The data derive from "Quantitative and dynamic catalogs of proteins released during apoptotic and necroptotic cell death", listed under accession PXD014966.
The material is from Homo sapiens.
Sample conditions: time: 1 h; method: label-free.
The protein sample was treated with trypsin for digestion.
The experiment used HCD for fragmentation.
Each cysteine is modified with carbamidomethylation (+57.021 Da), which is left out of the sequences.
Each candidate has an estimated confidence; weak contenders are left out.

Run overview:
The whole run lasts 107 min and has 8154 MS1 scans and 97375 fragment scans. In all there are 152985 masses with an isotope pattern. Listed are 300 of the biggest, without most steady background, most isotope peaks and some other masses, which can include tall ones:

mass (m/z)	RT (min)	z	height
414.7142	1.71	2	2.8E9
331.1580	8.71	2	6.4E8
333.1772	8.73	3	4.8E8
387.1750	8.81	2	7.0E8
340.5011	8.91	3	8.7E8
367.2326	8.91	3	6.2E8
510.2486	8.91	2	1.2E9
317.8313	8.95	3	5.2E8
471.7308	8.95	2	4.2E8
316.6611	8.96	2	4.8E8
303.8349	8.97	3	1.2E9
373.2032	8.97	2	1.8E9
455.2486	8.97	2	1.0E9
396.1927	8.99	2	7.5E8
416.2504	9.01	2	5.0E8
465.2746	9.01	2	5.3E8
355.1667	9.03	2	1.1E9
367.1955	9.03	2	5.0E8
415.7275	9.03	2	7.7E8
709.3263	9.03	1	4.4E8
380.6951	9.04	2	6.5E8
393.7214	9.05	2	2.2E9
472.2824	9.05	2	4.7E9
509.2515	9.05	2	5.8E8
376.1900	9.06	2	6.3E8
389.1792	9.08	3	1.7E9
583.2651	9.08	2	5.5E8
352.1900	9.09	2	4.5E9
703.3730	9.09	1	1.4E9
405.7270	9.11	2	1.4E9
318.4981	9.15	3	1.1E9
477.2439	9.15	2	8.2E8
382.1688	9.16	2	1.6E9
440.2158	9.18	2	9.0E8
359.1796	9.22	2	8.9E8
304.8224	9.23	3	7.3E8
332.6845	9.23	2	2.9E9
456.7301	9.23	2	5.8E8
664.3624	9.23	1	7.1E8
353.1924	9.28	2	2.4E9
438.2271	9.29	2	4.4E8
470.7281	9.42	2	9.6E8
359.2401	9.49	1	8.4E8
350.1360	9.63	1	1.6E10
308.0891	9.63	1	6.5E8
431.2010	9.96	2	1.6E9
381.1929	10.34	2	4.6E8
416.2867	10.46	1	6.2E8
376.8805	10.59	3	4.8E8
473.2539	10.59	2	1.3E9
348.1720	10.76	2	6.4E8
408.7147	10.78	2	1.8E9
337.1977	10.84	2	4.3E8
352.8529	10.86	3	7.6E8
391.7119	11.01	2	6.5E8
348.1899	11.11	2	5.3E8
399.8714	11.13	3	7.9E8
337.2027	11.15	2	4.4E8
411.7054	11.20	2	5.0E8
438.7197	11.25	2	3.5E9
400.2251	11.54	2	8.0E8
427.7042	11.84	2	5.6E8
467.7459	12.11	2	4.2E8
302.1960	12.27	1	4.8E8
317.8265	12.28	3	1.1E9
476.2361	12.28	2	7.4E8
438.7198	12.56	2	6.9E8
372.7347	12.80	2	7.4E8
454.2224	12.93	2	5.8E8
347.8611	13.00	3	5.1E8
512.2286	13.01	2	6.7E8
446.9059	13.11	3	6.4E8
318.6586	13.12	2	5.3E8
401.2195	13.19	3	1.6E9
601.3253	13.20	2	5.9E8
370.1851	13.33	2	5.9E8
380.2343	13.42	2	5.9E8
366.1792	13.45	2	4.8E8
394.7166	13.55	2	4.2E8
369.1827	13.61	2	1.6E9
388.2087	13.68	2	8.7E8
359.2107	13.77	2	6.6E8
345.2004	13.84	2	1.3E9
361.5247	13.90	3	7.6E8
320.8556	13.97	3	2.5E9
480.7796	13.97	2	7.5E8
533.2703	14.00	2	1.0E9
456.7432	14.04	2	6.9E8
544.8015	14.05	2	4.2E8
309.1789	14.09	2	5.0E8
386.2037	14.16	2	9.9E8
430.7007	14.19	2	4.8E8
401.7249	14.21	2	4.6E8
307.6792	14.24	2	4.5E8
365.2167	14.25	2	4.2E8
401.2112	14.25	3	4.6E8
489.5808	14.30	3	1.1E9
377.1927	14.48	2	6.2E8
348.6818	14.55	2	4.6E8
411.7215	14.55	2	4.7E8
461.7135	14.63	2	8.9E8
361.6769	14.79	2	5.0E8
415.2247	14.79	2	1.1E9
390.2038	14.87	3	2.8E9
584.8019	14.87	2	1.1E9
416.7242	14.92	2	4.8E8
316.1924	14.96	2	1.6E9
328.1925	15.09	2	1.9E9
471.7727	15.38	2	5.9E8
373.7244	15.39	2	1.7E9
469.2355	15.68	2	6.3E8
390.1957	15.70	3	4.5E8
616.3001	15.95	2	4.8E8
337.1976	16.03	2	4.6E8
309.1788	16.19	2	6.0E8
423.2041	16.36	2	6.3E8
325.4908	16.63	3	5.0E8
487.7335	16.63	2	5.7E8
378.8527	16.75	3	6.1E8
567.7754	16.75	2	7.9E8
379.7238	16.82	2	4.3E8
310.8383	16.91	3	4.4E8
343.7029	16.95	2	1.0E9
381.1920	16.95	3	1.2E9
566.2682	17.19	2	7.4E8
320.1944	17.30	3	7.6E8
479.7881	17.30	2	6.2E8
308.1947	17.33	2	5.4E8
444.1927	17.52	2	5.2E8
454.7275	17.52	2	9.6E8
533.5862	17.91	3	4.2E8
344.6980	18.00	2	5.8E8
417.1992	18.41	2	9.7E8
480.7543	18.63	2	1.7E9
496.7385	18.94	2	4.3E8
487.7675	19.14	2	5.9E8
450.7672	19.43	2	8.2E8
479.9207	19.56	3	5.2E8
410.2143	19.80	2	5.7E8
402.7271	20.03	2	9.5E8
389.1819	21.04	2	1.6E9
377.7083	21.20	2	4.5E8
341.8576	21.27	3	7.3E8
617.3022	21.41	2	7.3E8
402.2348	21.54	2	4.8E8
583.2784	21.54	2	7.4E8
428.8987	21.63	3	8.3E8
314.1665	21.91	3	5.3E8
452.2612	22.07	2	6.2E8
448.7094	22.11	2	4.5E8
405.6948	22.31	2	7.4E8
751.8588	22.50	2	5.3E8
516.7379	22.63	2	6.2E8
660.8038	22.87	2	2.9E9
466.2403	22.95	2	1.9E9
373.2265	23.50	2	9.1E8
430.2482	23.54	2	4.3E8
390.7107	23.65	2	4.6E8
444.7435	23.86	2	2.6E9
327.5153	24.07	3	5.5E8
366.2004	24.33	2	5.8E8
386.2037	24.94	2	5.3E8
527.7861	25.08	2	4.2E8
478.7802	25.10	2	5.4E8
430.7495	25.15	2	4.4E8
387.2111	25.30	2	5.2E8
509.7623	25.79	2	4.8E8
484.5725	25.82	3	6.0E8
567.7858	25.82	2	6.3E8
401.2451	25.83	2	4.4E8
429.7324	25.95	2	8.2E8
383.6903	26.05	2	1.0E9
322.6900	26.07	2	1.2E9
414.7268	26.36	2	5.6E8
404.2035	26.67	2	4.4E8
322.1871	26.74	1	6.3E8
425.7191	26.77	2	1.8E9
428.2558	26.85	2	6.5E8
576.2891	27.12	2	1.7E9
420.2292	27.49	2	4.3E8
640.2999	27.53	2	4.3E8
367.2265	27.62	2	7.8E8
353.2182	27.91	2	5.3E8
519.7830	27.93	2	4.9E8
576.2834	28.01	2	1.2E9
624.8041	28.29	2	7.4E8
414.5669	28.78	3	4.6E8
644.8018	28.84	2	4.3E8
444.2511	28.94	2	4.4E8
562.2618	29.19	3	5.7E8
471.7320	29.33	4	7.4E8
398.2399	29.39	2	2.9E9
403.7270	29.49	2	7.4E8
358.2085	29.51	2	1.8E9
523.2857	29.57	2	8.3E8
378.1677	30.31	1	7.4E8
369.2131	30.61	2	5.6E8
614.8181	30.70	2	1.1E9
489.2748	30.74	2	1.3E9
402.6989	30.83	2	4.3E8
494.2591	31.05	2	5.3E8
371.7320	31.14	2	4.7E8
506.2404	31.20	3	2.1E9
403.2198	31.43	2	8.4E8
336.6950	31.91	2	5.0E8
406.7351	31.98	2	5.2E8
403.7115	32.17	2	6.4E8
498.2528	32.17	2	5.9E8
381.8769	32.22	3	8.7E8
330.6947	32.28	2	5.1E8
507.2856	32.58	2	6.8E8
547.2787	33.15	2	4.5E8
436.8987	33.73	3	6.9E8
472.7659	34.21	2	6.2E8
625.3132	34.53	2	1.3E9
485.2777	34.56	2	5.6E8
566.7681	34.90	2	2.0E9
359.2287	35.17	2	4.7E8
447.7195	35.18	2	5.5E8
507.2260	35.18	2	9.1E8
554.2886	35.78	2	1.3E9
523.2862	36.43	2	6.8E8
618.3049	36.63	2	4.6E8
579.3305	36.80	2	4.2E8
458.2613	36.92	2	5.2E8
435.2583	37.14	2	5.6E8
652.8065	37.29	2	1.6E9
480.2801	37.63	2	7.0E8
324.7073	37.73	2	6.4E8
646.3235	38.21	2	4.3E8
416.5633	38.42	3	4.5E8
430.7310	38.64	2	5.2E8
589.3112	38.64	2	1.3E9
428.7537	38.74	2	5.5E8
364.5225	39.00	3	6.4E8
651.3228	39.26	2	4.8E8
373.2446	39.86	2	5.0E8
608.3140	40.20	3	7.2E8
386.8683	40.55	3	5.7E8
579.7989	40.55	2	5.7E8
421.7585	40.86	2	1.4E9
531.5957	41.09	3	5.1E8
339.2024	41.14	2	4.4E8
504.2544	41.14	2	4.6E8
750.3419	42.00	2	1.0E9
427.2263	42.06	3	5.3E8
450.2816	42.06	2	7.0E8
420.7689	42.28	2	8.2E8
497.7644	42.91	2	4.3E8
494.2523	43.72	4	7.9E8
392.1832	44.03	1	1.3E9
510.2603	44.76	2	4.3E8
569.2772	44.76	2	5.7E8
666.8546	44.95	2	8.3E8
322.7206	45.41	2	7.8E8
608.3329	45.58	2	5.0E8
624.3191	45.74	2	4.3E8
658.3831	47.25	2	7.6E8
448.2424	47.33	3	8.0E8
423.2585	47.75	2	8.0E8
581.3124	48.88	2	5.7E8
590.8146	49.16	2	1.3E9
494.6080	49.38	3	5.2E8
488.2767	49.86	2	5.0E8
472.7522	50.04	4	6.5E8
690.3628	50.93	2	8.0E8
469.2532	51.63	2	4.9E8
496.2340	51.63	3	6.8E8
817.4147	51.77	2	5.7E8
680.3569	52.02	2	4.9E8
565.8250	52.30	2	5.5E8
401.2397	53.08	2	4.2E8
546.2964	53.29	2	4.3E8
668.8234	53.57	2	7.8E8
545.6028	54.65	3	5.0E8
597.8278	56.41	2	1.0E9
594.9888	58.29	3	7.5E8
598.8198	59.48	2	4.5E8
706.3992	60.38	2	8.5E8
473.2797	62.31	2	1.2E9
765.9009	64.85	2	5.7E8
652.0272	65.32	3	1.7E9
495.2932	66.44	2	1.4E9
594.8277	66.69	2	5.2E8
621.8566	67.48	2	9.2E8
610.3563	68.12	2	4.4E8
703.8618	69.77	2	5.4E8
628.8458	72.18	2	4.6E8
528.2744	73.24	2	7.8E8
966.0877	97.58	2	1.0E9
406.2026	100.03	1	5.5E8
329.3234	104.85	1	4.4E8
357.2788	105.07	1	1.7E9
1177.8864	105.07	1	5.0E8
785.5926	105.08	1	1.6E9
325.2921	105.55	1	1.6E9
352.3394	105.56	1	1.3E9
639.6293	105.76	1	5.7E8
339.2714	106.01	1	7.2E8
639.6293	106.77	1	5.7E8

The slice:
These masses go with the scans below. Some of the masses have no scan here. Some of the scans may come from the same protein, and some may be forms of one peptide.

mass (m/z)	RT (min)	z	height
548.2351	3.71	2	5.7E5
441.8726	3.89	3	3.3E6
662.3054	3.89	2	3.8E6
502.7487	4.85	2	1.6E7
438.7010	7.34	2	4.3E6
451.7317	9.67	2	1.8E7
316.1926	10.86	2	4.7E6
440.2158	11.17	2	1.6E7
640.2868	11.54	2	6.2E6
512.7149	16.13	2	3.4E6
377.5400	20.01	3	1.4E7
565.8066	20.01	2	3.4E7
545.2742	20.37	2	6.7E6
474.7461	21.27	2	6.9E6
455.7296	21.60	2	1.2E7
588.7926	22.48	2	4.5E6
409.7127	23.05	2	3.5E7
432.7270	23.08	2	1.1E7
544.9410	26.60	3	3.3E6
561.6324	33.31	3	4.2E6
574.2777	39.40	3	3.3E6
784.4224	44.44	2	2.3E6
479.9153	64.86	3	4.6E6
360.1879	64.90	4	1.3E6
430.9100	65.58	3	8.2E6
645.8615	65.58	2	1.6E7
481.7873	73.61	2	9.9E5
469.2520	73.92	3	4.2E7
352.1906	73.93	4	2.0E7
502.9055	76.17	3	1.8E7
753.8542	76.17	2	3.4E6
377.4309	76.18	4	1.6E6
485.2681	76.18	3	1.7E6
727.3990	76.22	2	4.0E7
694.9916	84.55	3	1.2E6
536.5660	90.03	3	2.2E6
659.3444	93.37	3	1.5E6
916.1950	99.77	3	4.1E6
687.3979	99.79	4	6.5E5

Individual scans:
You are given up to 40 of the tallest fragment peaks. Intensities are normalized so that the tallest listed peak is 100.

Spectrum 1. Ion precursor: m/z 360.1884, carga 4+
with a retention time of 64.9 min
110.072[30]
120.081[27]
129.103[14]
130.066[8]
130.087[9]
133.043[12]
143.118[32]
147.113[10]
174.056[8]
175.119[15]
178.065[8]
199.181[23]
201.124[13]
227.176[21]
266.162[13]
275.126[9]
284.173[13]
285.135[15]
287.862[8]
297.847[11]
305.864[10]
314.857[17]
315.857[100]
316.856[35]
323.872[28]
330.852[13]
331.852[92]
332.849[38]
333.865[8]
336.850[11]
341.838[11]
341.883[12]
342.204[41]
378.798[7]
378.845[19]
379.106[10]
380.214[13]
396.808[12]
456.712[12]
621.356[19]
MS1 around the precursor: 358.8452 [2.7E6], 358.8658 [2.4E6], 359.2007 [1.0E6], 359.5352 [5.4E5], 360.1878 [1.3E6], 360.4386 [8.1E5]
What each peak is:
110.07: immonium H
129.10: y1-H2O
130.09: y1-NH3
133.04: immonium C(cam)
147.11: y1
199.18: a2
227.18: b2
266.16: y2-H2O
284.17: y2
342.20: b3
456.71: y6^2
Hits:
* LLDIACW[Dioxidation]IHHK [0.85]

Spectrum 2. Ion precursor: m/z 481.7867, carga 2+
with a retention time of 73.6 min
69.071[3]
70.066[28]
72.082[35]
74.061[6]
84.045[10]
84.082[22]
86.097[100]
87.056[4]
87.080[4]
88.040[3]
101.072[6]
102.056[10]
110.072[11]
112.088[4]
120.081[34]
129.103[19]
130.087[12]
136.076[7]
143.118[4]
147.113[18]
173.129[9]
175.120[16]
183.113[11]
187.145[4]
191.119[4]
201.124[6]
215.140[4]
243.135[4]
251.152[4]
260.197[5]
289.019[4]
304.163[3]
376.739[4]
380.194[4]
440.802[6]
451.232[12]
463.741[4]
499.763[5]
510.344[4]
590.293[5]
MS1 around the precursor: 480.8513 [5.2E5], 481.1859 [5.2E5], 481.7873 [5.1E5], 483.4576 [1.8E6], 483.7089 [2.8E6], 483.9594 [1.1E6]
What each peak is:
72.08: immonium V
84.05: a1
84.08: immonium K-NH3
86.10: immonium L/I
101.07: immonium Q
102.06: immonium E
110.07: immonium H
129.10: y1-H2O
130.09: y1-NH3
147.11: y1
183.11: a2
215.14: internal LE-CO
243.14: internal LE
251.15: internal HL
260.20: y2
376.74: y6^2
380.19: internal LEH
510.34: y4
590.29: b5
Hits:
* [Gln->pyro-Glu]-QVLEHLLK [0.99]

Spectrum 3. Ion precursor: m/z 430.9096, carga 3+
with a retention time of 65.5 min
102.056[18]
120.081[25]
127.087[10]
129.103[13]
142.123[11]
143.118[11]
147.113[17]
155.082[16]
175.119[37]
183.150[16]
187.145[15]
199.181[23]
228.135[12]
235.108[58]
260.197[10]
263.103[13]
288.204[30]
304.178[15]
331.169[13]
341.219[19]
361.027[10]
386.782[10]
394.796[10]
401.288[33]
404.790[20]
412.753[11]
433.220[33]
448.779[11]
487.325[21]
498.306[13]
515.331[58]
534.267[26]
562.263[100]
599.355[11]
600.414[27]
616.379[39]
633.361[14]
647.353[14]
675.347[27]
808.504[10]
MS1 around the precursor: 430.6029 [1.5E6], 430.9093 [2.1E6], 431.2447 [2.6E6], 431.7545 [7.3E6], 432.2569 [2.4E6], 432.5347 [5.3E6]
What each peak is:
102.06: immonium E
120.08: immonium F
175.12: y1
228.14: internal NL
288.20: y2
304.18: b2
341.22: internal NLI
401.29: y3
433.22: b3
498.31: y4-NH3
515.33: y4
534.27: a4
562.26: b4
599.36: y5-NH3
616.38: y5
647.35: a5
675.35: b5
Hits:
* RFEELTNLIR [0.99]

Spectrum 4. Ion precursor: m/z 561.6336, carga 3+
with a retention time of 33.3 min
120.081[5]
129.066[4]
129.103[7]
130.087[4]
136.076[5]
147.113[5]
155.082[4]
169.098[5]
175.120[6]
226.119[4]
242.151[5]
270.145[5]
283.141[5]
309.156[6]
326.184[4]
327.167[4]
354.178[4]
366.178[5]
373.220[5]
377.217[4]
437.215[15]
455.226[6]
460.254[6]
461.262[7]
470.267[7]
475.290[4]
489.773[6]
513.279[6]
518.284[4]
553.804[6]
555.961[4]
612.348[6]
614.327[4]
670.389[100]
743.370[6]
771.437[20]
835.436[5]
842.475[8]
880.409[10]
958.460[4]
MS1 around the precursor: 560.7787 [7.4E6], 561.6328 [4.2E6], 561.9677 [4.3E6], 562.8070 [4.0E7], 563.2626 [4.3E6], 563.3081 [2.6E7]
What each peak is:
129.10: y1-H2O
130.09: y1-NH3
147.11: y1
475.29: y4
513.28: b4
555.96: precursor-NH3^3
612.35: y5
614.33: b5
743.37: b6
958.46: b8
Hits:
* RQLDTETNLHLNTK [0.90]

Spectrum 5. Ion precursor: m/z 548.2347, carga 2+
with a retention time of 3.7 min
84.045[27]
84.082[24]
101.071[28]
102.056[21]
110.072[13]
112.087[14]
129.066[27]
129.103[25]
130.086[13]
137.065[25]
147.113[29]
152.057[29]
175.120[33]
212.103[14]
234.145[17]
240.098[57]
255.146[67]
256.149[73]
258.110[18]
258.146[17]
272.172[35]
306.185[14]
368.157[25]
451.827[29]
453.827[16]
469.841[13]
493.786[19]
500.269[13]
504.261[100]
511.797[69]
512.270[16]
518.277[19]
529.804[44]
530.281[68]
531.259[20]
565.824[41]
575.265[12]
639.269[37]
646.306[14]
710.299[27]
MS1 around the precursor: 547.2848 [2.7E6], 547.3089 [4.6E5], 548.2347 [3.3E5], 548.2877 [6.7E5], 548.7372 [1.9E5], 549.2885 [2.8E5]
What each peak is:
84.05: immonium E-H2O
84.08: immonium K-NH3
101.07: immonium Q
102.06: a1
129.10: y1-H2O
130.09: y1-NH3
147.11: y1
240.10: b2-H2O
258.11: b2
258.15: y2-H2O
368.16: b3-H2O
575.27: y5-CH4SO
639.27: y5
646.31: y6-CH4SO
710.30: y6
Hits:
* EQQASM[Oxidation]EEK [0.99]

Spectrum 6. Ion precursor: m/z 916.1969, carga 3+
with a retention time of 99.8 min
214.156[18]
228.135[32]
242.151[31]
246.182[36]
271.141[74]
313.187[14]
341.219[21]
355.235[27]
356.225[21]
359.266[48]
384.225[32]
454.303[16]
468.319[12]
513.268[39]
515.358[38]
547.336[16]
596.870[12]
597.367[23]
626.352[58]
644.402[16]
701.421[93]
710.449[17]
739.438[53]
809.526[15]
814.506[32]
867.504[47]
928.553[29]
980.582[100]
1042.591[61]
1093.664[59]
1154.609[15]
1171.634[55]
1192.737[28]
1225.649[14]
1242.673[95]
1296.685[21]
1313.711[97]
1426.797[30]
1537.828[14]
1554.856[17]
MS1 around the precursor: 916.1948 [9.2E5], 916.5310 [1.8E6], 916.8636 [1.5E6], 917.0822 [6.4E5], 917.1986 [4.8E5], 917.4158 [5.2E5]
What each peak is:
214.16: internal QI-CO
228.14: internal VQ
242.15: internal QI
246.18: y2
271.14: b3
313.19: internal AQI
341.22: internal LVQ
355.24: internal LLQ
359.27: y3
384.23: b4
454.30: internal QLLV
468.32: internal LLQL
513.27: b5
515.36: y5
626.35: b6
644.40: y6
701.42: y7
739.44: b7
814.51: y8
867.50: b8
928.55: y9
980.58: b9
1042.59: y10
1093.66: b10
1154.61: y11-NH3
1171.63: y11
1192.74: b11
1225.65: y12-NH3
1242.67: y12
1296.69: y13-NH3
1313.71: y13
1426.80: y14
1537.83: y15-NH3
1554.86: y15
Hits:
* AAQIELLQLLVQIAAENNLGEGVIVK [0.99]

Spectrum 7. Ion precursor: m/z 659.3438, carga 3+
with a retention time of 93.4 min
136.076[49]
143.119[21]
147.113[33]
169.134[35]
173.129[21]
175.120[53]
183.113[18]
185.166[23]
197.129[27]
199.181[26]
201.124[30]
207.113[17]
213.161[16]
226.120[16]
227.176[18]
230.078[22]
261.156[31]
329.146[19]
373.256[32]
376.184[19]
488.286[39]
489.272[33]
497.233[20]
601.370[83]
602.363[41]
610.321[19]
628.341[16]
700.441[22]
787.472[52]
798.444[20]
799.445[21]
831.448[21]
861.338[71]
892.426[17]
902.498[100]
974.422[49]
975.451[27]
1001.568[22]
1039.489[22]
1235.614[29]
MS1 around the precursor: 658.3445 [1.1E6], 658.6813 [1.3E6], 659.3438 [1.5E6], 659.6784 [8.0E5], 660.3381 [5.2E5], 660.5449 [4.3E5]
What each peak is:
147.11: y1
173.13: a2
183.11: b2-H2O
201.12: b2
610.32: b6-H2O
892.43: y7
1039.49: y8
1235.61: y10
Hits:
* ISVN[Deamidated]NVLPVFDNLM[Oxidation]QQK [0.45]
* ISVNN[Deamidated]VLPVFDNLM[Oxidation]QQK [0.45]

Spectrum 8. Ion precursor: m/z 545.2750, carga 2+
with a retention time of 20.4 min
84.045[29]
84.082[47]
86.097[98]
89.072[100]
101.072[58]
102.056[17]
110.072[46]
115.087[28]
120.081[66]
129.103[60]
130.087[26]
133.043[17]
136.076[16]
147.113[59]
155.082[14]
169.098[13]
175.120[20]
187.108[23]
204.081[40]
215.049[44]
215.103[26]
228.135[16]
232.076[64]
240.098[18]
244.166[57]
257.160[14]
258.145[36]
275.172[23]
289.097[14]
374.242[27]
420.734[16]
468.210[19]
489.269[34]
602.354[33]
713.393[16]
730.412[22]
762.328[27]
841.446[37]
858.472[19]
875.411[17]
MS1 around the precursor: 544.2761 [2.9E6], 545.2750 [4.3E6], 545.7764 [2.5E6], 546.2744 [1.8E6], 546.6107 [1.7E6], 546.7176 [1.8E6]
What each peak is:
84.05: immonium Q-NH3
84.08: immonium K-NH3
86.10: immonium L/I
101.07: immonium Q
129.10: y1-H2O
130.09: y1-NH3
133.04: immonium C(cam)
147.11: y1
187.11: internal DV-CO
204.08: a2
215.10: internal DV
228.14: internal VQ
232.08: b2
257.16: y2-H2O
258.15: y2-NH3
275.17: y2
289.10: internal CQ
374.24: y3
420.73: y7-H2O^2
489.27: y4
602.35: y5
730.41: y6
841.45: y7-NH3
858.47: y7
Hits:
* ACQQLDVQK [0.90]

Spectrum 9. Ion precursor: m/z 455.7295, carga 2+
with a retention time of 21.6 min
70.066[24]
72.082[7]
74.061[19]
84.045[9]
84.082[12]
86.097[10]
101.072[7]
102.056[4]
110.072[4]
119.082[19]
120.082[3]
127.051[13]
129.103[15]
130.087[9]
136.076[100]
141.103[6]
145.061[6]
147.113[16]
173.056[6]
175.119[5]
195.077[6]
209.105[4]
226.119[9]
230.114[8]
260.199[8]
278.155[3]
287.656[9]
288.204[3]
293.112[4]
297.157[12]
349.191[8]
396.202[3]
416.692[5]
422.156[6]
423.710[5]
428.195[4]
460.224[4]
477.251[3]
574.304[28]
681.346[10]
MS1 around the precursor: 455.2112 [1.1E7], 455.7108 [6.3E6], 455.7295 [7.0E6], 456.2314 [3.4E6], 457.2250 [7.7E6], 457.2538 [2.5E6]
What each peak is:
74.06: a1
84.05: immonium E-H2O
84.08: immonium K-NH3
86.10: immonium L/I
101.07: immonium Q
102.06: immonium E
129.10: y1-H2O
130.09: y1-NH3
136.08: immonium Y
147.11: y1
230.11: b2
260.20: y2
293.11: internal YE
396.20: y6-H2O^2
422.16: internal YEE
681.35: y5
Hits:
* TQYEELK [0.90]

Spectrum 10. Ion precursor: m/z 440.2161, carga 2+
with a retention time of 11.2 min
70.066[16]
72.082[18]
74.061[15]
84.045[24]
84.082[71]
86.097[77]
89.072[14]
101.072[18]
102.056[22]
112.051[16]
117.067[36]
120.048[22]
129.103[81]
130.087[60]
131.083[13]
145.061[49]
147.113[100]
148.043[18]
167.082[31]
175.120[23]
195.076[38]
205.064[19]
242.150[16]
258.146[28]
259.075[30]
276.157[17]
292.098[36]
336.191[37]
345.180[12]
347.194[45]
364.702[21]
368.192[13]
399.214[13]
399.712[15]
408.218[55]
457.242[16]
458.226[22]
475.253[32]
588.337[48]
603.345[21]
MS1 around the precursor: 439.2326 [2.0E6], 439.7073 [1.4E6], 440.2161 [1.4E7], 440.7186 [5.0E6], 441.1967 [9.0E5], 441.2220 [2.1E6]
What each peak is:
84.05: immonium E-H2O
84.08: immonium K-NH3
86.10: immonium L/I
101.07: immonium Q
102.06: immonium E
117.07: a2
129.10: y1-H2O
130.09: y1-NH3
145.06: b2
147.11: y1
205.06: internal GM[Oxidation]
242.15: internal LQ
258.15: y2-H2O
276.16: y2
292.10: b3
336.19: y6-CH4SO^2
347.19: y3
368.19: y6^2
408.22: precursor-CH4SO^2
457.24: y4-H2O
458.23: y4-NH3
475.25: y4
588.34: y5
Hits:
* SGM[Oxidation]LQAEK [0.99]

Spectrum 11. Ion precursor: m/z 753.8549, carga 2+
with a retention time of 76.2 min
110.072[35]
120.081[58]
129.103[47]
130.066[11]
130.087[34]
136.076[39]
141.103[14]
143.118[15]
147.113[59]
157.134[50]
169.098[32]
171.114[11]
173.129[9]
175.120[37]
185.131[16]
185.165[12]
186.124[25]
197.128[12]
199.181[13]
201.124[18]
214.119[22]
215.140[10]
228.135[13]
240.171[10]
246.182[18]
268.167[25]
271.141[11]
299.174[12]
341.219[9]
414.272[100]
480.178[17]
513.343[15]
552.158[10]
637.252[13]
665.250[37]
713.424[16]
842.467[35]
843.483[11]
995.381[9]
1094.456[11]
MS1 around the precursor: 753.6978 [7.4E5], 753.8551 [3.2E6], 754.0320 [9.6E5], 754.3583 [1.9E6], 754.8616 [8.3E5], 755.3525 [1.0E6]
What each peak is:
129.10: y1-H2O
130.09: y1-NH3
141.10: internal PA-CO
143.12: internal GL-CO
147.11: y1
169.10: internal PA
171.11: internal GL
186.12: a2
197.13: internal VP
214.12: b2
246.18: y2
268.17: internal VPA
271.14: b3
414.27: y4
513.34: y5
552.16: b5
637.25: a6
665.25: b6
713.42: y7
842.47: y8
Hits:
* NVGLDIEAEVPAVK with an iron(III) ion in place of three protons (+52.911 Da); the site is not settled [0.90]

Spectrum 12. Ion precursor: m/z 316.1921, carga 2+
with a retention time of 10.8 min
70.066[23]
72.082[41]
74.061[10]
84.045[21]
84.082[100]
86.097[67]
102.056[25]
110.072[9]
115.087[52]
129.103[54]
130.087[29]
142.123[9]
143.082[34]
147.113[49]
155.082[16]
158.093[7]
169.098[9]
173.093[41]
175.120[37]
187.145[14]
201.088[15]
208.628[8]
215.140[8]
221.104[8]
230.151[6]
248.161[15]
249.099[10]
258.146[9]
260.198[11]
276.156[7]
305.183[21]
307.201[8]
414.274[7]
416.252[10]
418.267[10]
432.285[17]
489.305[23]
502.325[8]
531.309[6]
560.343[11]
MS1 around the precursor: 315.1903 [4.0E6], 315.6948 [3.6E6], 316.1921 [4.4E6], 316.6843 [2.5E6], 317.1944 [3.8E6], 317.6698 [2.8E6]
What each peak is:
74.06: immonium T
84.08: immonium K-NH3
86.10: immonium L/I
115.09: a2
129.10: y1-H2O
130.09: y1-NH3
143.08: b2
147.11: y1
230.15: y2-H2O
248.16: y2
305.18: y3
418.27: y4
489.31: y5
560.34: y6
Hits:
* AAALGTK [0.99]

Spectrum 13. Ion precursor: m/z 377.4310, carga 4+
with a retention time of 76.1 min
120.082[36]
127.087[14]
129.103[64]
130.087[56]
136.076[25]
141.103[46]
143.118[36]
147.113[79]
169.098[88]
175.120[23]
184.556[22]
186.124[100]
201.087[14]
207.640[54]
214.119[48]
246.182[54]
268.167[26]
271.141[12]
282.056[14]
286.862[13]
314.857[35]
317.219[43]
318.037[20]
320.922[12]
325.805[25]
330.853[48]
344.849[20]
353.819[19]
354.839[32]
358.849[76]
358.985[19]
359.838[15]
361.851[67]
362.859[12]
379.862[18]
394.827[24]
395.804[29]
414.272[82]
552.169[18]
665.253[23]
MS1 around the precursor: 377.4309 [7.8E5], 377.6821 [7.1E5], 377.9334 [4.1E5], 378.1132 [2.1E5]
Same neutral mass as scan 11, at another charge and at about the same time. The peaks in common include scan 11's b2, b3, b5, b6, y1, y2 and y4.
What each peak is:
129.10: y1-H2O
130.09: y1-NH3
147.11: y1
186.12: a2
207.64: y4^2
214.12: b2
246.18: y2
268.17: internal VPA
271.14: b3
317.22: y3
414.27: y4
552.17: b5
665.25: b6
Hits:
* NVGLDIEAEVPAVK, carrying an iron(III) ion in place of three protons (+52.911 Da) at an undetermined site [0.90]

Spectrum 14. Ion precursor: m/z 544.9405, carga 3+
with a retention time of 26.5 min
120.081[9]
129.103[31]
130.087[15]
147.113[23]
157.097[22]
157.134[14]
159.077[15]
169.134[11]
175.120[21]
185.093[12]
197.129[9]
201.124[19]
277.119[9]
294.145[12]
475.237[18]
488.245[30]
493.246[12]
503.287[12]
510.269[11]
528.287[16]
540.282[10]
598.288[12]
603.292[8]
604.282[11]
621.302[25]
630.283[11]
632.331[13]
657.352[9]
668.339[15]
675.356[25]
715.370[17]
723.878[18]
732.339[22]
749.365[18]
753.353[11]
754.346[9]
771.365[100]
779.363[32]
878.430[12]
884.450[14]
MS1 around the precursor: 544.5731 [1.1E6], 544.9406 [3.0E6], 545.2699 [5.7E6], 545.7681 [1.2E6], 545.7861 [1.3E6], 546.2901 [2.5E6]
What each peak is:
129.10: y1-H2O
130.09: y1-NH3
147.11: y1
201.12: y2-NH3
475.24: y4-H2O
493.25: y4
510.27: b4-H2O
604.28: y5-NH3
621.30: y5
732.34: y6-NH3
749.37: y6
753.35: b6-H2O
754.35: b6-NH3
771.37: b6
884.45: b7
Hits:
* ERLEQDLQQM[Oxidation]QAK [0.99]
Likely interfering peptide: NPVM[Oxidation]ELNEK [z=2] - y4 503.29, y5 632.33, y6 779.36, y7 878.43

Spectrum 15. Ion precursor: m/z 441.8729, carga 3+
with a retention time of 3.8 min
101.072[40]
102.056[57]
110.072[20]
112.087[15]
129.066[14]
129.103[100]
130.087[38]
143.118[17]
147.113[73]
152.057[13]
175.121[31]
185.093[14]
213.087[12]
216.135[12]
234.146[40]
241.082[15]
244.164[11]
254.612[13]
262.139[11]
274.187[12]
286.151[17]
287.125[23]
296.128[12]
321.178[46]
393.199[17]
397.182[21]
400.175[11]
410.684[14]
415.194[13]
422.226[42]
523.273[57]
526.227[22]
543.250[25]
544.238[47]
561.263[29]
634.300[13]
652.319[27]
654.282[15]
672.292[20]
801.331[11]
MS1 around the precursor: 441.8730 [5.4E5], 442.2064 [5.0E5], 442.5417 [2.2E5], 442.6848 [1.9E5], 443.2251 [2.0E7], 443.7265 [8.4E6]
What each peak is:
101.07: immonium Q
102.06: a1
112.09: immonium R-NH3
129.10: y1-H2O
130.09: y1-NH3
147.11: y1
216.14: y2-H2O
234.15: y2
262.14: y5^2
286.15: b2
321.18: y3
397.18: b3-H2O
415.19: b3
422.23: y4
523.27: y5
526.23: b4-H2O
543.25: internal REEQ
544.24: b4
634.30: y6-H2O
652.32: y6
654.28: b5-H2O
672.29: b5
Hits:
* EREEQETTSSK [0.99]

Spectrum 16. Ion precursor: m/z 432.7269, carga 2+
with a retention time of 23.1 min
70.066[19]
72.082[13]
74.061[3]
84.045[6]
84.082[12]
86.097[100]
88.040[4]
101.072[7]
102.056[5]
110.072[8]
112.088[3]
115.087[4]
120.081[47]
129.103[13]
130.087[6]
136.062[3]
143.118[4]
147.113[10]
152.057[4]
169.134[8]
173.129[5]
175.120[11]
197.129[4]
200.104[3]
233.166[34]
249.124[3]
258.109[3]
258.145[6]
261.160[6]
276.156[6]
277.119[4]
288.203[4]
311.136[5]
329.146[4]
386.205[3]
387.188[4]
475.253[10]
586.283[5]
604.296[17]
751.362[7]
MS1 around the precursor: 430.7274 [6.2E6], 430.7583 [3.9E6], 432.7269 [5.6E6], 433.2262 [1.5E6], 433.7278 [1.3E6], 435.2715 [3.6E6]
What each peak is:
84.05: immonium E-H2O
84.08: immonium K-NH3
86.10: immonium L/I
101.07: immonium Q
102.06: immonium E
120.08: immonium F
129.10: y1-H2O
130.09: y1-NH3
147.11: y1
200.10: internal AQ
233.17: a2
249.12: internal FE-CO
258.11: internal QE
258.15: y2-H2O
261.16: b2
276.16: y2
277.12: internal FE
311.14: internal EAQ-H2O
329.15: internal EAQ
386.21: y3-H2O
387.19: y3-NH3
475.25: y4
586.28: y5-H2O
604.30: y5
751.36: y6
Hits:
* LFEAQEK [0.99]

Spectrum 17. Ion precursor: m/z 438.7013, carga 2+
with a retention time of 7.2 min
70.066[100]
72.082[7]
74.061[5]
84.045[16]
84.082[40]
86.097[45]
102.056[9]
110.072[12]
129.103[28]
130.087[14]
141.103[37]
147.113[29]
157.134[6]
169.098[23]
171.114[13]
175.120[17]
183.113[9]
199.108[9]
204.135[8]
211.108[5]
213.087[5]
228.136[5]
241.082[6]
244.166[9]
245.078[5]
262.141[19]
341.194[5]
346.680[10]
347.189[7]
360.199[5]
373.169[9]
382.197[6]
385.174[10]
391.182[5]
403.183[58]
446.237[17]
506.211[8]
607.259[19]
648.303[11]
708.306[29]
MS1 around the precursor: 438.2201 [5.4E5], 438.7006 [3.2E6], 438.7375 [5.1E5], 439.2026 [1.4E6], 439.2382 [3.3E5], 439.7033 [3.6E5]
What each peak is:
70.07: immonium P
74.06: immonium T
84.05: immonium E-H2O
84.08: immonium K-NH3
102.06: immonium E
129.10: y1-H2O
130.09: y1-NH3
141.10: a2
147.11: y1
169.10: b2
171.11: internal PT-CO
199.11: internal PT
245.08: internal DE
262.14: y2
373.17: y3-H2O
391.18: y3
403.18: y7^2
506.21: y4
607.26: y5
708.31: y6
Hits:
* APTTDEDK [0.99]

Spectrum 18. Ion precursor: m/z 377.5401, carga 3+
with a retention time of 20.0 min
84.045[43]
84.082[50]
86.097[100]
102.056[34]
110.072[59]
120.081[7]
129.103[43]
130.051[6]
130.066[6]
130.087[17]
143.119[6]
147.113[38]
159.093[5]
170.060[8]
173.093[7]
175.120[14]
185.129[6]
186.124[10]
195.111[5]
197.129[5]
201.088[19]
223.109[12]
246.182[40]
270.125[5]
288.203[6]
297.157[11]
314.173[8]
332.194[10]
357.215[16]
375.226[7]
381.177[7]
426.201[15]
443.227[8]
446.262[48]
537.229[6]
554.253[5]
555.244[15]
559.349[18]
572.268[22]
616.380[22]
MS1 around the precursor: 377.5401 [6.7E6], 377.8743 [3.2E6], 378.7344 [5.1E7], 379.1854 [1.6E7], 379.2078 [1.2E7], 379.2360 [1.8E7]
What each peak is:
84.05: immonium E-H2O
84.08: immonium K-NH3
86.10: immonium L/I
102.06: immonium E
129.10: y1-H2O
130.09: y1-NH3
147.11: y1
173.09: internal AE-CO
185.13: internal LA
186.12: b2
201.09: internal AE
246.18: y2
297.16: b3-H2O
314.17: internal ELA
357.22: y3-H2O
375.23: y3
426.20: b4-NH3
443.23: b4
446.26: y4
554.25: b5-H2O
555.24: b5-NH3
559.35: y5
572.27: b5
Hits:
* KGEQELAEVK [0.99]

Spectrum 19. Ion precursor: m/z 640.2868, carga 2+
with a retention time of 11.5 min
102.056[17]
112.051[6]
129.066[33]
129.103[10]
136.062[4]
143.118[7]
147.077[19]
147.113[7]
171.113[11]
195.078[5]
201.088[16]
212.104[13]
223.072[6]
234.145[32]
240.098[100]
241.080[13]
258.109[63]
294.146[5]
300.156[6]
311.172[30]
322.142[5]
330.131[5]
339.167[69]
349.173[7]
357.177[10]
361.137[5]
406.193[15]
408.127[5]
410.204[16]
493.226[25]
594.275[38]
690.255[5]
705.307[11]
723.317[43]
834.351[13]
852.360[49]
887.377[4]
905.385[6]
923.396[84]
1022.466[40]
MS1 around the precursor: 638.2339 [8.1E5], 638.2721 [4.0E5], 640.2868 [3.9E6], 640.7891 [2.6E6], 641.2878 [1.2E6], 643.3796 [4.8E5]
What each peak is:
102.06: a1
129.10: y1-H2O
143.12: internal VA-CO
147.11: y1
171.11: internal VA
201.09: internal AE
234.15: y2
240.10: b2-H2O
241.08: b2-NH3
258.11: b2
300.16: internal VAE
330.13: internal AEE
339.17: b3-H2O
349.17: y3
357.18: b3
361.14: internal TSGD
406.19: y4
410.20: b4-H2O
493.23: y5
594.28: y6
705.31: y7-H2O
723.32: y7
834.35: y8-H2O
852.36: y8
905.39: y9-H2O
923.40: y9
1022.47: y10
Hits:
* EQVAEETSGDSK [0.99]

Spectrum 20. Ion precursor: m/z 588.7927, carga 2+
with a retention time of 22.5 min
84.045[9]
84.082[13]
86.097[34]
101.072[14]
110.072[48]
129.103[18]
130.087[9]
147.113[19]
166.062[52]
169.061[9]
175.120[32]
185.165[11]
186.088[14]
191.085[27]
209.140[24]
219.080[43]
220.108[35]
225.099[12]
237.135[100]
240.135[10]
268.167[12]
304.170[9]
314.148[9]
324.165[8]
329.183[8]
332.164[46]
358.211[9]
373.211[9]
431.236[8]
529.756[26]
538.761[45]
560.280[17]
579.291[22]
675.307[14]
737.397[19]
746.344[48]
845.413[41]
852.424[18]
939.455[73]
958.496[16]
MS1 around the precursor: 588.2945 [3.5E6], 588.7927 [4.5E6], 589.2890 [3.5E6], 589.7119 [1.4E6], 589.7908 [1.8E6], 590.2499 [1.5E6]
What each peak is:
84.05: immonium E-H2O
86.10: immonium L/I
101.07: immonium Q
175.12: y1
191.09: a2
219.08: b2
268.17: b3-CH4SO
304.17: a3
332.16: b3
431.24: b4
560.28: y4
675.31: y5
746.34: b7
845.41: y7
958.50: y8
Hits:
* M[Oxidation]ALVADEQQR [0.90]

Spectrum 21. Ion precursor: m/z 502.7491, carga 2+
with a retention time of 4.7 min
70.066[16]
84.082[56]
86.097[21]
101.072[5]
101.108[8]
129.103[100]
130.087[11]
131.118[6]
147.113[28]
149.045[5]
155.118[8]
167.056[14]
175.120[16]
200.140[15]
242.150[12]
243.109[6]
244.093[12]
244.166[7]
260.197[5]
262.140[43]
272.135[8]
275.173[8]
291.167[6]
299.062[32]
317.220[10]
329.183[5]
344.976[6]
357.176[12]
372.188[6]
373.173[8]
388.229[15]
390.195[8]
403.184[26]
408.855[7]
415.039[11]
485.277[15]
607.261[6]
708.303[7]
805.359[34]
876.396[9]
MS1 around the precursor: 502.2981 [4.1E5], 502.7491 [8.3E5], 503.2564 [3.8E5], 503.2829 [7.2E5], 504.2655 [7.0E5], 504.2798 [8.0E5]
Compared with scan 17, this peptide measures about 128.10 Da heavier. Recurring here: scan 17's y1, y2, y5, y6 and y7^2.
What each peak is:
70.07: immonium P
84.08: immonium K-NH3
101.11: a1
129.10: y1-H2O
130.09: y1-NH3
147.11: y1
200.14: b2
262.14: y2
373.17: y3-H2O
403.18: y7^2
607.26: y5
708.30: y6
805.36: y7
876.40: y8
Hits:
* KAPTTDEDK [0.99]

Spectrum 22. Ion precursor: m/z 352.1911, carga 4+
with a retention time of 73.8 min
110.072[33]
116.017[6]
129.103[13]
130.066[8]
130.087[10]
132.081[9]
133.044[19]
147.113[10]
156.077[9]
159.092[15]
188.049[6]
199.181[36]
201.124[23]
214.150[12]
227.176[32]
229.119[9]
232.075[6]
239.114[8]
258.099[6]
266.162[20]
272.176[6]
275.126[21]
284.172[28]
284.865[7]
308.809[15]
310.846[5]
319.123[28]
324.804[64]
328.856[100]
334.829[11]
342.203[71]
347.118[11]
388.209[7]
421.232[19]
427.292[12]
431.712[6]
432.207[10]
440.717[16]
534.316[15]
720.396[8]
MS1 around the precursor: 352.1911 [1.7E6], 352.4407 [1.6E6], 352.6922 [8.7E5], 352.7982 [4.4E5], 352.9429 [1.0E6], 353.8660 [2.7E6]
Compared with scan 1, the neutral mass is about 31.99 Da lighter. Recurring here: scan 1's b2, b3, y1 and y2. Moved by the same mass, divided by the ion's charge: that scan's y6^2 to 440.72.
What each peak is:
110.07: immonium H
129.10: y1-H2O
130.09: y1-NH3
133.04: immonium C(cam)
147.11: y1
159.09: immonium W
199.18: a2
201.12: internal LD-CO
227.18: b2
229.12: internal LD
232.08: internal AC
266.16: y2-H2O
275.13: internal HH
284.17: y2
319.12: internal CW-CO
342.20: b3
347.12: internal CW
388.21: internal IHH
421.23: y3
432.21: y6-NH3^2
440.72: y6^2
534.32: y4
720.40: y5
Hits:
* LLDIACWIHHK [0.99]

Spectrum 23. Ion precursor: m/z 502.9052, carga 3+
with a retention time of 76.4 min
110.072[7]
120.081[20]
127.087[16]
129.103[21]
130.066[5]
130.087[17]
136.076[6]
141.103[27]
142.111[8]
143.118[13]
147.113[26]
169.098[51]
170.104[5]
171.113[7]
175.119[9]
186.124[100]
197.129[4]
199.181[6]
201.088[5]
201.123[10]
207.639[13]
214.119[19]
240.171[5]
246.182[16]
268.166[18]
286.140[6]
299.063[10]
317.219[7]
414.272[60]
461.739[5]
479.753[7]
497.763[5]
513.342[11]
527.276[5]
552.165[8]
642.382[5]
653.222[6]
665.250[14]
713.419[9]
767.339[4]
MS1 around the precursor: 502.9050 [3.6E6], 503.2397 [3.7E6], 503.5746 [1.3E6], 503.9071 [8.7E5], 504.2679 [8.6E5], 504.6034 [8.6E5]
Same neutral mass as scan 13, in a different charge state and at about the same time. Shared peaks include scan 13's b2, b5, b6, y1, y2, y3, y4 and y4^2.
What each peak is:
129.10: y1-H2O
130.09: y1-NH3
141.10: internal PA-CO
143.12: internal GL-CO
147.11: y1
169.10: internal PA
171.11: internal GL
186.12: a2
197.13: internal VP
201.09: internal EA
207.64: y4^2
214.12: b2
246.18: y2
268.17: internal VPA
317.22: y3
414.27: y4
513.34: y5
552.17: b5
642.38: y6
665.25: b6
713.42: y7
Hits:
* NVGLDIEAEVPAVK, carrying an iron(III) ion in place of three protons (+52.911 Da) at an undetermined site [0.90]

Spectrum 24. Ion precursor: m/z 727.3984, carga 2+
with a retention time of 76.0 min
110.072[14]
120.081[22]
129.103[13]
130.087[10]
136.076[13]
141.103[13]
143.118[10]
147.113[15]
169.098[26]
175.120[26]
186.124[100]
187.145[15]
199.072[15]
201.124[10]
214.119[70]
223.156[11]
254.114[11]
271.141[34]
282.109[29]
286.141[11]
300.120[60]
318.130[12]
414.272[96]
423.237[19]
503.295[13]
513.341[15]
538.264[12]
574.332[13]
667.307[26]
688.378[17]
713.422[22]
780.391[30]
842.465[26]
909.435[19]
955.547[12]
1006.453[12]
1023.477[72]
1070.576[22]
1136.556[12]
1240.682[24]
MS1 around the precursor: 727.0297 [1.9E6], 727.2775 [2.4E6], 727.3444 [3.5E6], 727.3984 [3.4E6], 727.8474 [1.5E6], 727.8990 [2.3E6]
Against scan 23, the neutral mass is about 52.91 Da lighter. Shared peaks include that scan's b2, y1, y4, y5 and y7.
What each peak is:
129.10: y1-H2O
130.09: y1-NH3
141.10: internal PA-CO
147.11: y1
169.10: internal PA
186.12: a2
214.12: b2
254.11: b3-NH3
271.14: b3
286.14: internal GLD
414.27: y4
513.34: y5
713.42: y7
842.47: y8
955.55: y9
1070.58: y10
1240.68: y12
Hits:
* NVGLDIEAEVPAVK [0.99]
Likely interfering peptide: DTTINEIEDTFR [z=2] - y1 175.12, b3 318.13, y3 423.24, y4 538.26, y5 667.31, y6 780.39, y7 909.44, y8 1023.48, y9 1136.56

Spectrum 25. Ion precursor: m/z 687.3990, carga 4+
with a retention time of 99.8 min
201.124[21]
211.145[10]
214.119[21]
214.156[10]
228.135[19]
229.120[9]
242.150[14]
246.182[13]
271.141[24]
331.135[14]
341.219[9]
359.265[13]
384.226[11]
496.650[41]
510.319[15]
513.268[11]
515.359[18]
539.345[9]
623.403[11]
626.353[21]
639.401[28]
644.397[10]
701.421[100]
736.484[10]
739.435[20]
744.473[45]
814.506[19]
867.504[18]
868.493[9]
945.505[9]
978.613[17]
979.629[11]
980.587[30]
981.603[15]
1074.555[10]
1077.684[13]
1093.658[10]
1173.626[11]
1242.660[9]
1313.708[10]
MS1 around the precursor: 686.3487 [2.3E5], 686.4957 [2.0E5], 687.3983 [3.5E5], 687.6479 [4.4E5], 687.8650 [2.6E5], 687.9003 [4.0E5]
Same neutral mass as scan 6, in a different charge state and at about the same time. Recurring here: that scan's y2, y3, y5, y6, y7, y8, y12 and y13.
What each peak is:
214.16: internal QI-CO
228.14: internal VQ
242.15: internal QI
246.18: y2
271.14: b3
341.22: internal LVQ
359.27: y3
384.23: b4
513.27: b5
515.36: y5
626.35: b6
644.40: y6
701.42: y7
739.44: b7
814.51: y8
867.50: b8
980.59: b9
1093.66: b10
1242.66: y12
1313.71: y13
Hits:
* AAQIELLQLLVQIAAENNLGEGVIVK [0.99]

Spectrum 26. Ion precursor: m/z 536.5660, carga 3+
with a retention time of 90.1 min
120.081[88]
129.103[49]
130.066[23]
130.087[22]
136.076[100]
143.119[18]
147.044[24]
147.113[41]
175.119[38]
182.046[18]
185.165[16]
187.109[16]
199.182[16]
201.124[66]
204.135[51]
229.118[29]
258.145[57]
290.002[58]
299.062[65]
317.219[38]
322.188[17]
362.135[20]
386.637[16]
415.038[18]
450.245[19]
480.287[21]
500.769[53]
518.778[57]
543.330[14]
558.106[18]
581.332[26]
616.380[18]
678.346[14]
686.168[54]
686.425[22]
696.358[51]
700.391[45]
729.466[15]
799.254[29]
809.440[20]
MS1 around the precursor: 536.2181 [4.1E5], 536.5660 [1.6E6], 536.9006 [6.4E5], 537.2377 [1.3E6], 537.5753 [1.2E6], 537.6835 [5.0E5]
What each peak is:
129.10: y1-H2O
130.09: y1-NH3
136.08: immonium Y
147.11: y1
187.11: y2-NH3
204.14: y2
317.22: y3
480.29: y4
558.11: b4
581.33: y5
678.35: y6-H2O
686.17: b6
696.36: y6
799.25: b7
809.44: y7
Hits:
* DM[Oxidation]LEAGILDTYLGK and an iron(III) ion in place of three protons (+52.911 Da), position not fixed by the fragments [0.90]

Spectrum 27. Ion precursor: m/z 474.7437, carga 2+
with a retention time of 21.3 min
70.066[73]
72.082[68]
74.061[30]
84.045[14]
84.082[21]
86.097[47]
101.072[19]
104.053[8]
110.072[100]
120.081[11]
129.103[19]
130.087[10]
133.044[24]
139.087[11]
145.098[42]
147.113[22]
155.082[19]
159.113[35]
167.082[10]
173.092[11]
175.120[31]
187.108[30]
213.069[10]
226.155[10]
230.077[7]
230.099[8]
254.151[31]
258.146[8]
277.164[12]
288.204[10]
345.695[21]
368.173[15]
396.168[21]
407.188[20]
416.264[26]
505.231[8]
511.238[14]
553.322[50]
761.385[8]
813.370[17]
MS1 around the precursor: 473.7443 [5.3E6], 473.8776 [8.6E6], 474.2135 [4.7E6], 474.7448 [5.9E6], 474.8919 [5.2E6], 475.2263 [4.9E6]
What each peak is:
84.05: a1
86.10: immonium L/I
101.07: immonium Q
110.07: immonium H
120.08: immonium F
175.12: y1
277.16: y4^2
288.20: y2
345.70: y5^2
368.17: a3
396.17: b3
416.26: y3
553.32: y4
Hits:
* [Gln->pyro-Glu]-QFHHQLR [0.99]

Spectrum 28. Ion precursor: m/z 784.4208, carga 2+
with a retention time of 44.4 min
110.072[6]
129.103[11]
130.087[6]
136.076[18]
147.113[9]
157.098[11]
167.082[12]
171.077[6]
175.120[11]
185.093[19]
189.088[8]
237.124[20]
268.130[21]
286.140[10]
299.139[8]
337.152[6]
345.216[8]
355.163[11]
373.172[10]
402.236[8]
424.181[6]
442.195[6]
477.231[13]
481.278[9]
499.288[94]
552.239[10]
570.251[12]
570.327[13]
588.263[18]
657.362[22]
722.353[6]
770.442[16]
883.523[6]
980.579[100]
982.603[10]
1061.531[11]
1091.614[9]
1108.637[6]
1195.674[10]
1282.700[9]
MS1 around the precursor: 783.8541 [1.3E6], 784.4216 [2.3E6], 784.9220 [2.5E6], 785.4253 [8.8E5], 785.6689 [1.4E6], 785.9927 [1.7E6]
What each peak is:
129.10: y1-H2O
130.09: y1-NH3
147.11: y1
157.10: a2
167.08: b2-H2O
171.08: internal ST-H2O
185.09: b2
189.09: internal ST
268.13: b3-H2O
286.14: b3
345.22: y3
355.16: b4-H2O
373.17: b4
402.24: y4
442.20: b5-H2O
481.28: y5-H2O
499.29: y5
570.25: b6-H2O
570.33: y6
588.26: b6
657.36: y7
770.44: y8
883.52: y9
980.58: y10
1091.61: y11-NH3
1108.64: y11
1195.67: y12
1282.70: y13
Hits:
* PSTSSQPILSAPGPTK [0.99]

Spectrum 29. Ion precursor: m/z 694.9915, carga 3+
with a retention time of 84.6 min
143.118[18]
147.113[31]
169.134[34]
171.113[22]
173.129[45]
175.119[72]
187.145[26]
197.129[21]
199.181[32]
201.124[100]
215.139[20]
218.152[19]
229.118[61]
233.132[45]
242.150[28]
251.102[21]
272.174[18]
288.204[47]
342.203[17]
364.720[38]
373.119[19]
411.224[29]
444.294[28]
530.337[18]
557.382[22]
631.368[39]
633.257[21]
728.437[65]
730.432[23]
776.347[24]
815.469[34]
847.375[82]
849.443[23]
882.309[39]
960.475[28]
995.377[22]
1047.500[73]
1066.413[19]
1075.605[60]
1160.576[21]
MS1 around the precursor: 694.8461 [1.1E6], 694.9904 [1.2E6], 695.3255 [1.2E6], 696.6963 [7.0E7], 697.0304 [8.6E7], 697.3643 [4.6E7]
What each peak is:
147.11: y1
201.12: y2-NH3
218.15: y2
242.15: b3
364.72: y8^2
530.34: y6
631.37: y7
728.44: y8
815.47: y9
882.31: b8
995.38: b9
1066.41: b10
Hits:
* GAILSEEELAAMSPTAAAVAK with an iron(III) ion in place of three protons (+52.911 Da); the site is not settled [0.90]

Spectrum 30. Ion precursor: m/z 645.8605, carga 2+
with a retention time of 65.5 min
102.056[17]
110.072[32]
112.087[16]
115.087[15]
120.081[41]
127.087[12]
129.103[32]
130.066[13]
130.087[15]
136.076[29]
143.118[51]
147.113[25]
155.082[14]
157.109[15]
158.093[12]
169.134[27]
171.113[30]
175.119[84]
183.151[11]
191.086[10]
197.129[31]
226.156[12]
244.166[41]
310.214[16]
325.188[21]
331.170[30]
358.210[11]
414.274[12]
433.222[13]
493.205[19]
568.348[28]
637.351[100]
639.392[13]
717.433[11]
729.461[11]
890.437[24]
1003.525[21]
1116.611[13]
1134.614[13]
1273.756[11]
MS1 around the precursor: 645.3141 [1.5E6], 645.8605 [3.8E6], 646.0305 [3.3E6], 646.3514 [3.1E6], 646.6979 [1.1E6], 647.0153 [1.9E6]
What each peak is:
102.06: immonium E
112.09: immonium R-NH3
120.08: immonium F
157.11: y1-H2O
158.09: y1-NH3
175.12: y1
433.22: b3
637.35: precursor-NH3^2
729.46: y6
890.44: b7
1003.53: b8
1116.61: b9
1134.61: y9
Hits:
* RFEELTNLIR [0.99]

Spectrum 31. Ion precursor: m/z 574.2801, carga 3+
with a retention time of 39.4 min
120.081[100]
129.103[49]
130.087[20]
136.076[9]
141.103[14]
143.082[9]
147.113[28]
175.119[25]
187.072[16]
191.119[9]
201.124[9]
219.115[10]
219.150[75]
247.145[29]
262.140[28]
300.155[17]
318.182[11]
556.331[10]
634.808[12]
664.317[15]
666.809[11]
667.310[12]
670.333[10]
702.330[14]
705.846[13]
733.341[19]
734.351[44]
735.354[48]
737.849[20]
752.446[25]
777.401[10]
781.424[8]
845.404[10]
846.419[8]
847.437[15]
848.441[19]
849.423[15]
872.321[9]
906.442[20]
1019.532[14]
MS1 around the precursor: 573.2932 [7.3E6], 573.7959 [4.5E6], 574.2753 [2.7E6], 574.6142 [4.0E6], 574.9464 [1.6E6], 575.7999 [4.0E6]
What each peak is:
120.08: immonium F
129.10: y1-H2O
130.09: y1-NH3
143.08: internal AA
147.11: y1
187.07: internal GE
191.12: internal FA-CO
201.12: internal SL
219.12: internal FA
219.15: a2
247.15: b2
262.14: y2
318.18: b3
634.81: y12-CH4SO^2
666.81: y12^2
667.31: y12^2 iso1
670.33: y13-CH4SO^2
702.33: y13^2
705.85: y14-CH4SO^2
737.85: y14^2
781.42: y7-CH4SO
Hits:
* VFAAGEETAHM[Oxidation]SLVDK [0.90]

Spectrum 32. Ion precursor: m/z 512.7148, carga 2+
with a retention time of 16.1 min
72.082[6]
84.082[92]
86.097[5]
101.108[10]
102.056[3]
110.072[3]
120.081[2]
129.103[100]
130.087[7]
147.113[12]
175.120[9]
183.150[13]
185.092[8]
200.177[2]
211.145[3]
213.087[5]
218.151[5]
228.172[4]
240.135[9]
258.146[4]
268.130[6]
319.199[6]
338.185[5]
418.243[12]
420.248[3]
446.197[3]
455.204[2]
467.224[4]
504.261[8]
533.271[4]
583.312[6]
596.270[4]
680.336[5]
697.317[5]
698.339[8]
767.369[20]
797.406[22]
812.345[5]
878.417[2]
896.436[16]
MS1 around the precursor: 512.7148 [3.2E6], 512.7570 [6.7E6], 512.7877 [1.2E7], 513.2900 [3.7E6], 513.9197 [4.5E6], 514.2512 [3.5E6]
What each peak is:
102.06: immonium E
175.12: y1
185.09: a2
213.09: b2
338.19: y2
446.20: y7-H2O^2
455.20: y7^2
467.22: y3
596.27: y4
697.32: y5
812.35: y6
Hits:
* DPDTEEYR [0.90]
Likely interfering peptide: KVVDYTTAK [z=2] - y1 147.11, y2 218.15, b2 228.17, y3 319.20, y4 420.25, y5 583.31, y6 698.34, y7 797.41

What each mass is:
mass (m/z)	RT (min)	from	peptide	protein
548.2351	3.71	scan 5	EQQASM[Oxidation]EEK	TPR
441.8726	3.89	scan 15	EREEQETTSSK	TPR
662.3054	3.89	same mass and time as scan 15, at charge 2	EREEQETTSSK	TPR
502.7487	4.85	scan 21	KAPTTDEDK	EIF3CL (or a close relative)
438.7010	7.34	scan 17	APTTDEDK	EIF3CL (or a close relative)
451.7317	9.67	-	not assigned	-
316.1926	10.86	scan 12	AAALGTK	RFC1
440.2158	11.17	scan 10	SGM[Oxidation]LQAEK	TPR
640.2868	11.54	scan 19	EQVAEETSGDSK	RFC1
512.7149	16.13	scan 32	DPDTEEYR	TPR
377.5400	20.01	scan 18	KGEQELAEVK	SLC1A4
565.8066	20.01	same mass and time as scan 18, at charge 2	KGEQELAEVK	SLC1A4
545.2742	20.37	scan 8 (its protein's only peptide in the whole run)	ACQQLDVQK	GPATCH11 (rests on one peptide)
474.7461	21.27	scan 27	[Gln->pyro-Glu]-QFHHQLR	EIF3CL (or a close relative)
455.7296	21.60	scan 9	TQYEELK	TPR
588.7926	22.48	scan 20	M[Oxidation]ALVADEQQR	ARID3A
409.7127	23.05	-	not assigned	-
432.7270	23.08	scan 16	LFEAQEK	CARS1
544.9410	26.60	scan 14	ERLEQDLQQM[Oxidation]QAK	TPR
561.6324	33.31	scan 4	RQLDTETNLHLNTK	TPR
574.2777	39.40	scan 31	VFAAGEETAHM[Oxidation]SLVDK	RFC1
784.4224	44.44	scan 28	PSTSSQPILSAPGPTK	HECTD1
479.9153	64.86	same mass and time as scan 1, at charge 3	LLDIACW[Dioxidation]IHHK	CTSD
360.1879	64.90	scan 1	LLDIACW[Dioxidation]IHHK	CTSD
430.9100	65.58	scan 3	RFEELTNLIR	EIF3CL (or a close relative)
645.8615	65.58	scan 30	RFEELTNLIR	EIF3CL (or a close relative)
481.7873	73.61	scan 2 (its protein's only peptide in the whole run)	[Gln->pyro-Glu]-QVLEHLLK	SNF8 (rests on one peptide)
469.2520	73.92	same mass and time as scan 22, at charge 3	LLDIACWIHHK	CTSD
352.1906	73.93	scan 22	LLDIACWIHHK	CTSD
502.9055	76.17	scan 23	NVGLDIEAEVPAVK with an iron(III) ion in place of three protons (+52.911 Da) (unlocalised)	CCT8
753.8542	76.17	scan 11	NVGLDIEAEVPAVK with an iron(III) ion in place of three protons (+52.911 Da) (unlocalised)	CCT8
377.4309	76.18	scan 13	NVGLDIEAEVPAVK with an iron(III) ion in place of three protons (+52.911 Da); the site is not settled	CCT8
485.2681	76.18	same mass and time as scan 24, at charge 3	NVGLDIEAEVPAVK	CCT8
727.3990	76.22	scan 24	NVGLDIEAEVPAVK	CCT8
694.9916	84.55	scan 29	GAILSEEELAAMSPTAAAVAK plus an iron(III) ion in place of three protons (+52.911 Da), site not determined	TPR
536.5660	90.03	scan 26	DM[Oxidation]LEAGILDTYLGK with an iron(III) ion in place of three protons (+52.911 Da); the site is not settled	CCT8
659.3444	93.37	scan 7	ISVN[Deamidated]NVLPVFDNLM[Oxidation]QQK (site uncertain)	CTSD
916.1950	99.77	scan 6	AAQIELLQLLVQIAAENNLGEGVIVK	EIF3CL (or a close relative)
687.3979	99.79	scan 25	AAQIELLQLLVQIAAENNLGEGVIVK	EIF3CL (or a close relative)

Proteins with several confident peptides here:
- Scans 1, 7 and 22: 2 peptides of Cathepsin D (CTSD, P07339). These scans cover residues 112-122 and 206-222 of its 412 residues.
- Scans 3, 6, 17, 21, 25, 27 and 30: 5 peptides of Eukaryotic translation initiation factor 3 subunit C-like protein (EIF3CL, B5ME19). These scans cover residues 56-65, 259-267, 349-374 and 714-720 of its 914 residues. Each could also come from a close relative.
- Scans 4, 5, 9, 10, 14, 15, 29 and 32: 8 peptides of Nucleoprotein TPR (TPR, P12270). These scans cover residues 266-274, 367-387, 565-575, 878-891, 1284-1296, 1318-1325, 1348-1355 and 1443-1449 of its 2363 residues.
- Scans 11, 13, 23, 24 and 26: 2 peptides of T-complex protein 1 subunit theta (CCT8, P50990). These scans cover residues 477-504 of its 548 residues.
- Scans 12, 19 and 31: 3 peptides of Replication factor C subunit 1 (RFC1, P35251). These scans cover residues 462-468, 557-568 and 855-870 of its 1148 residues.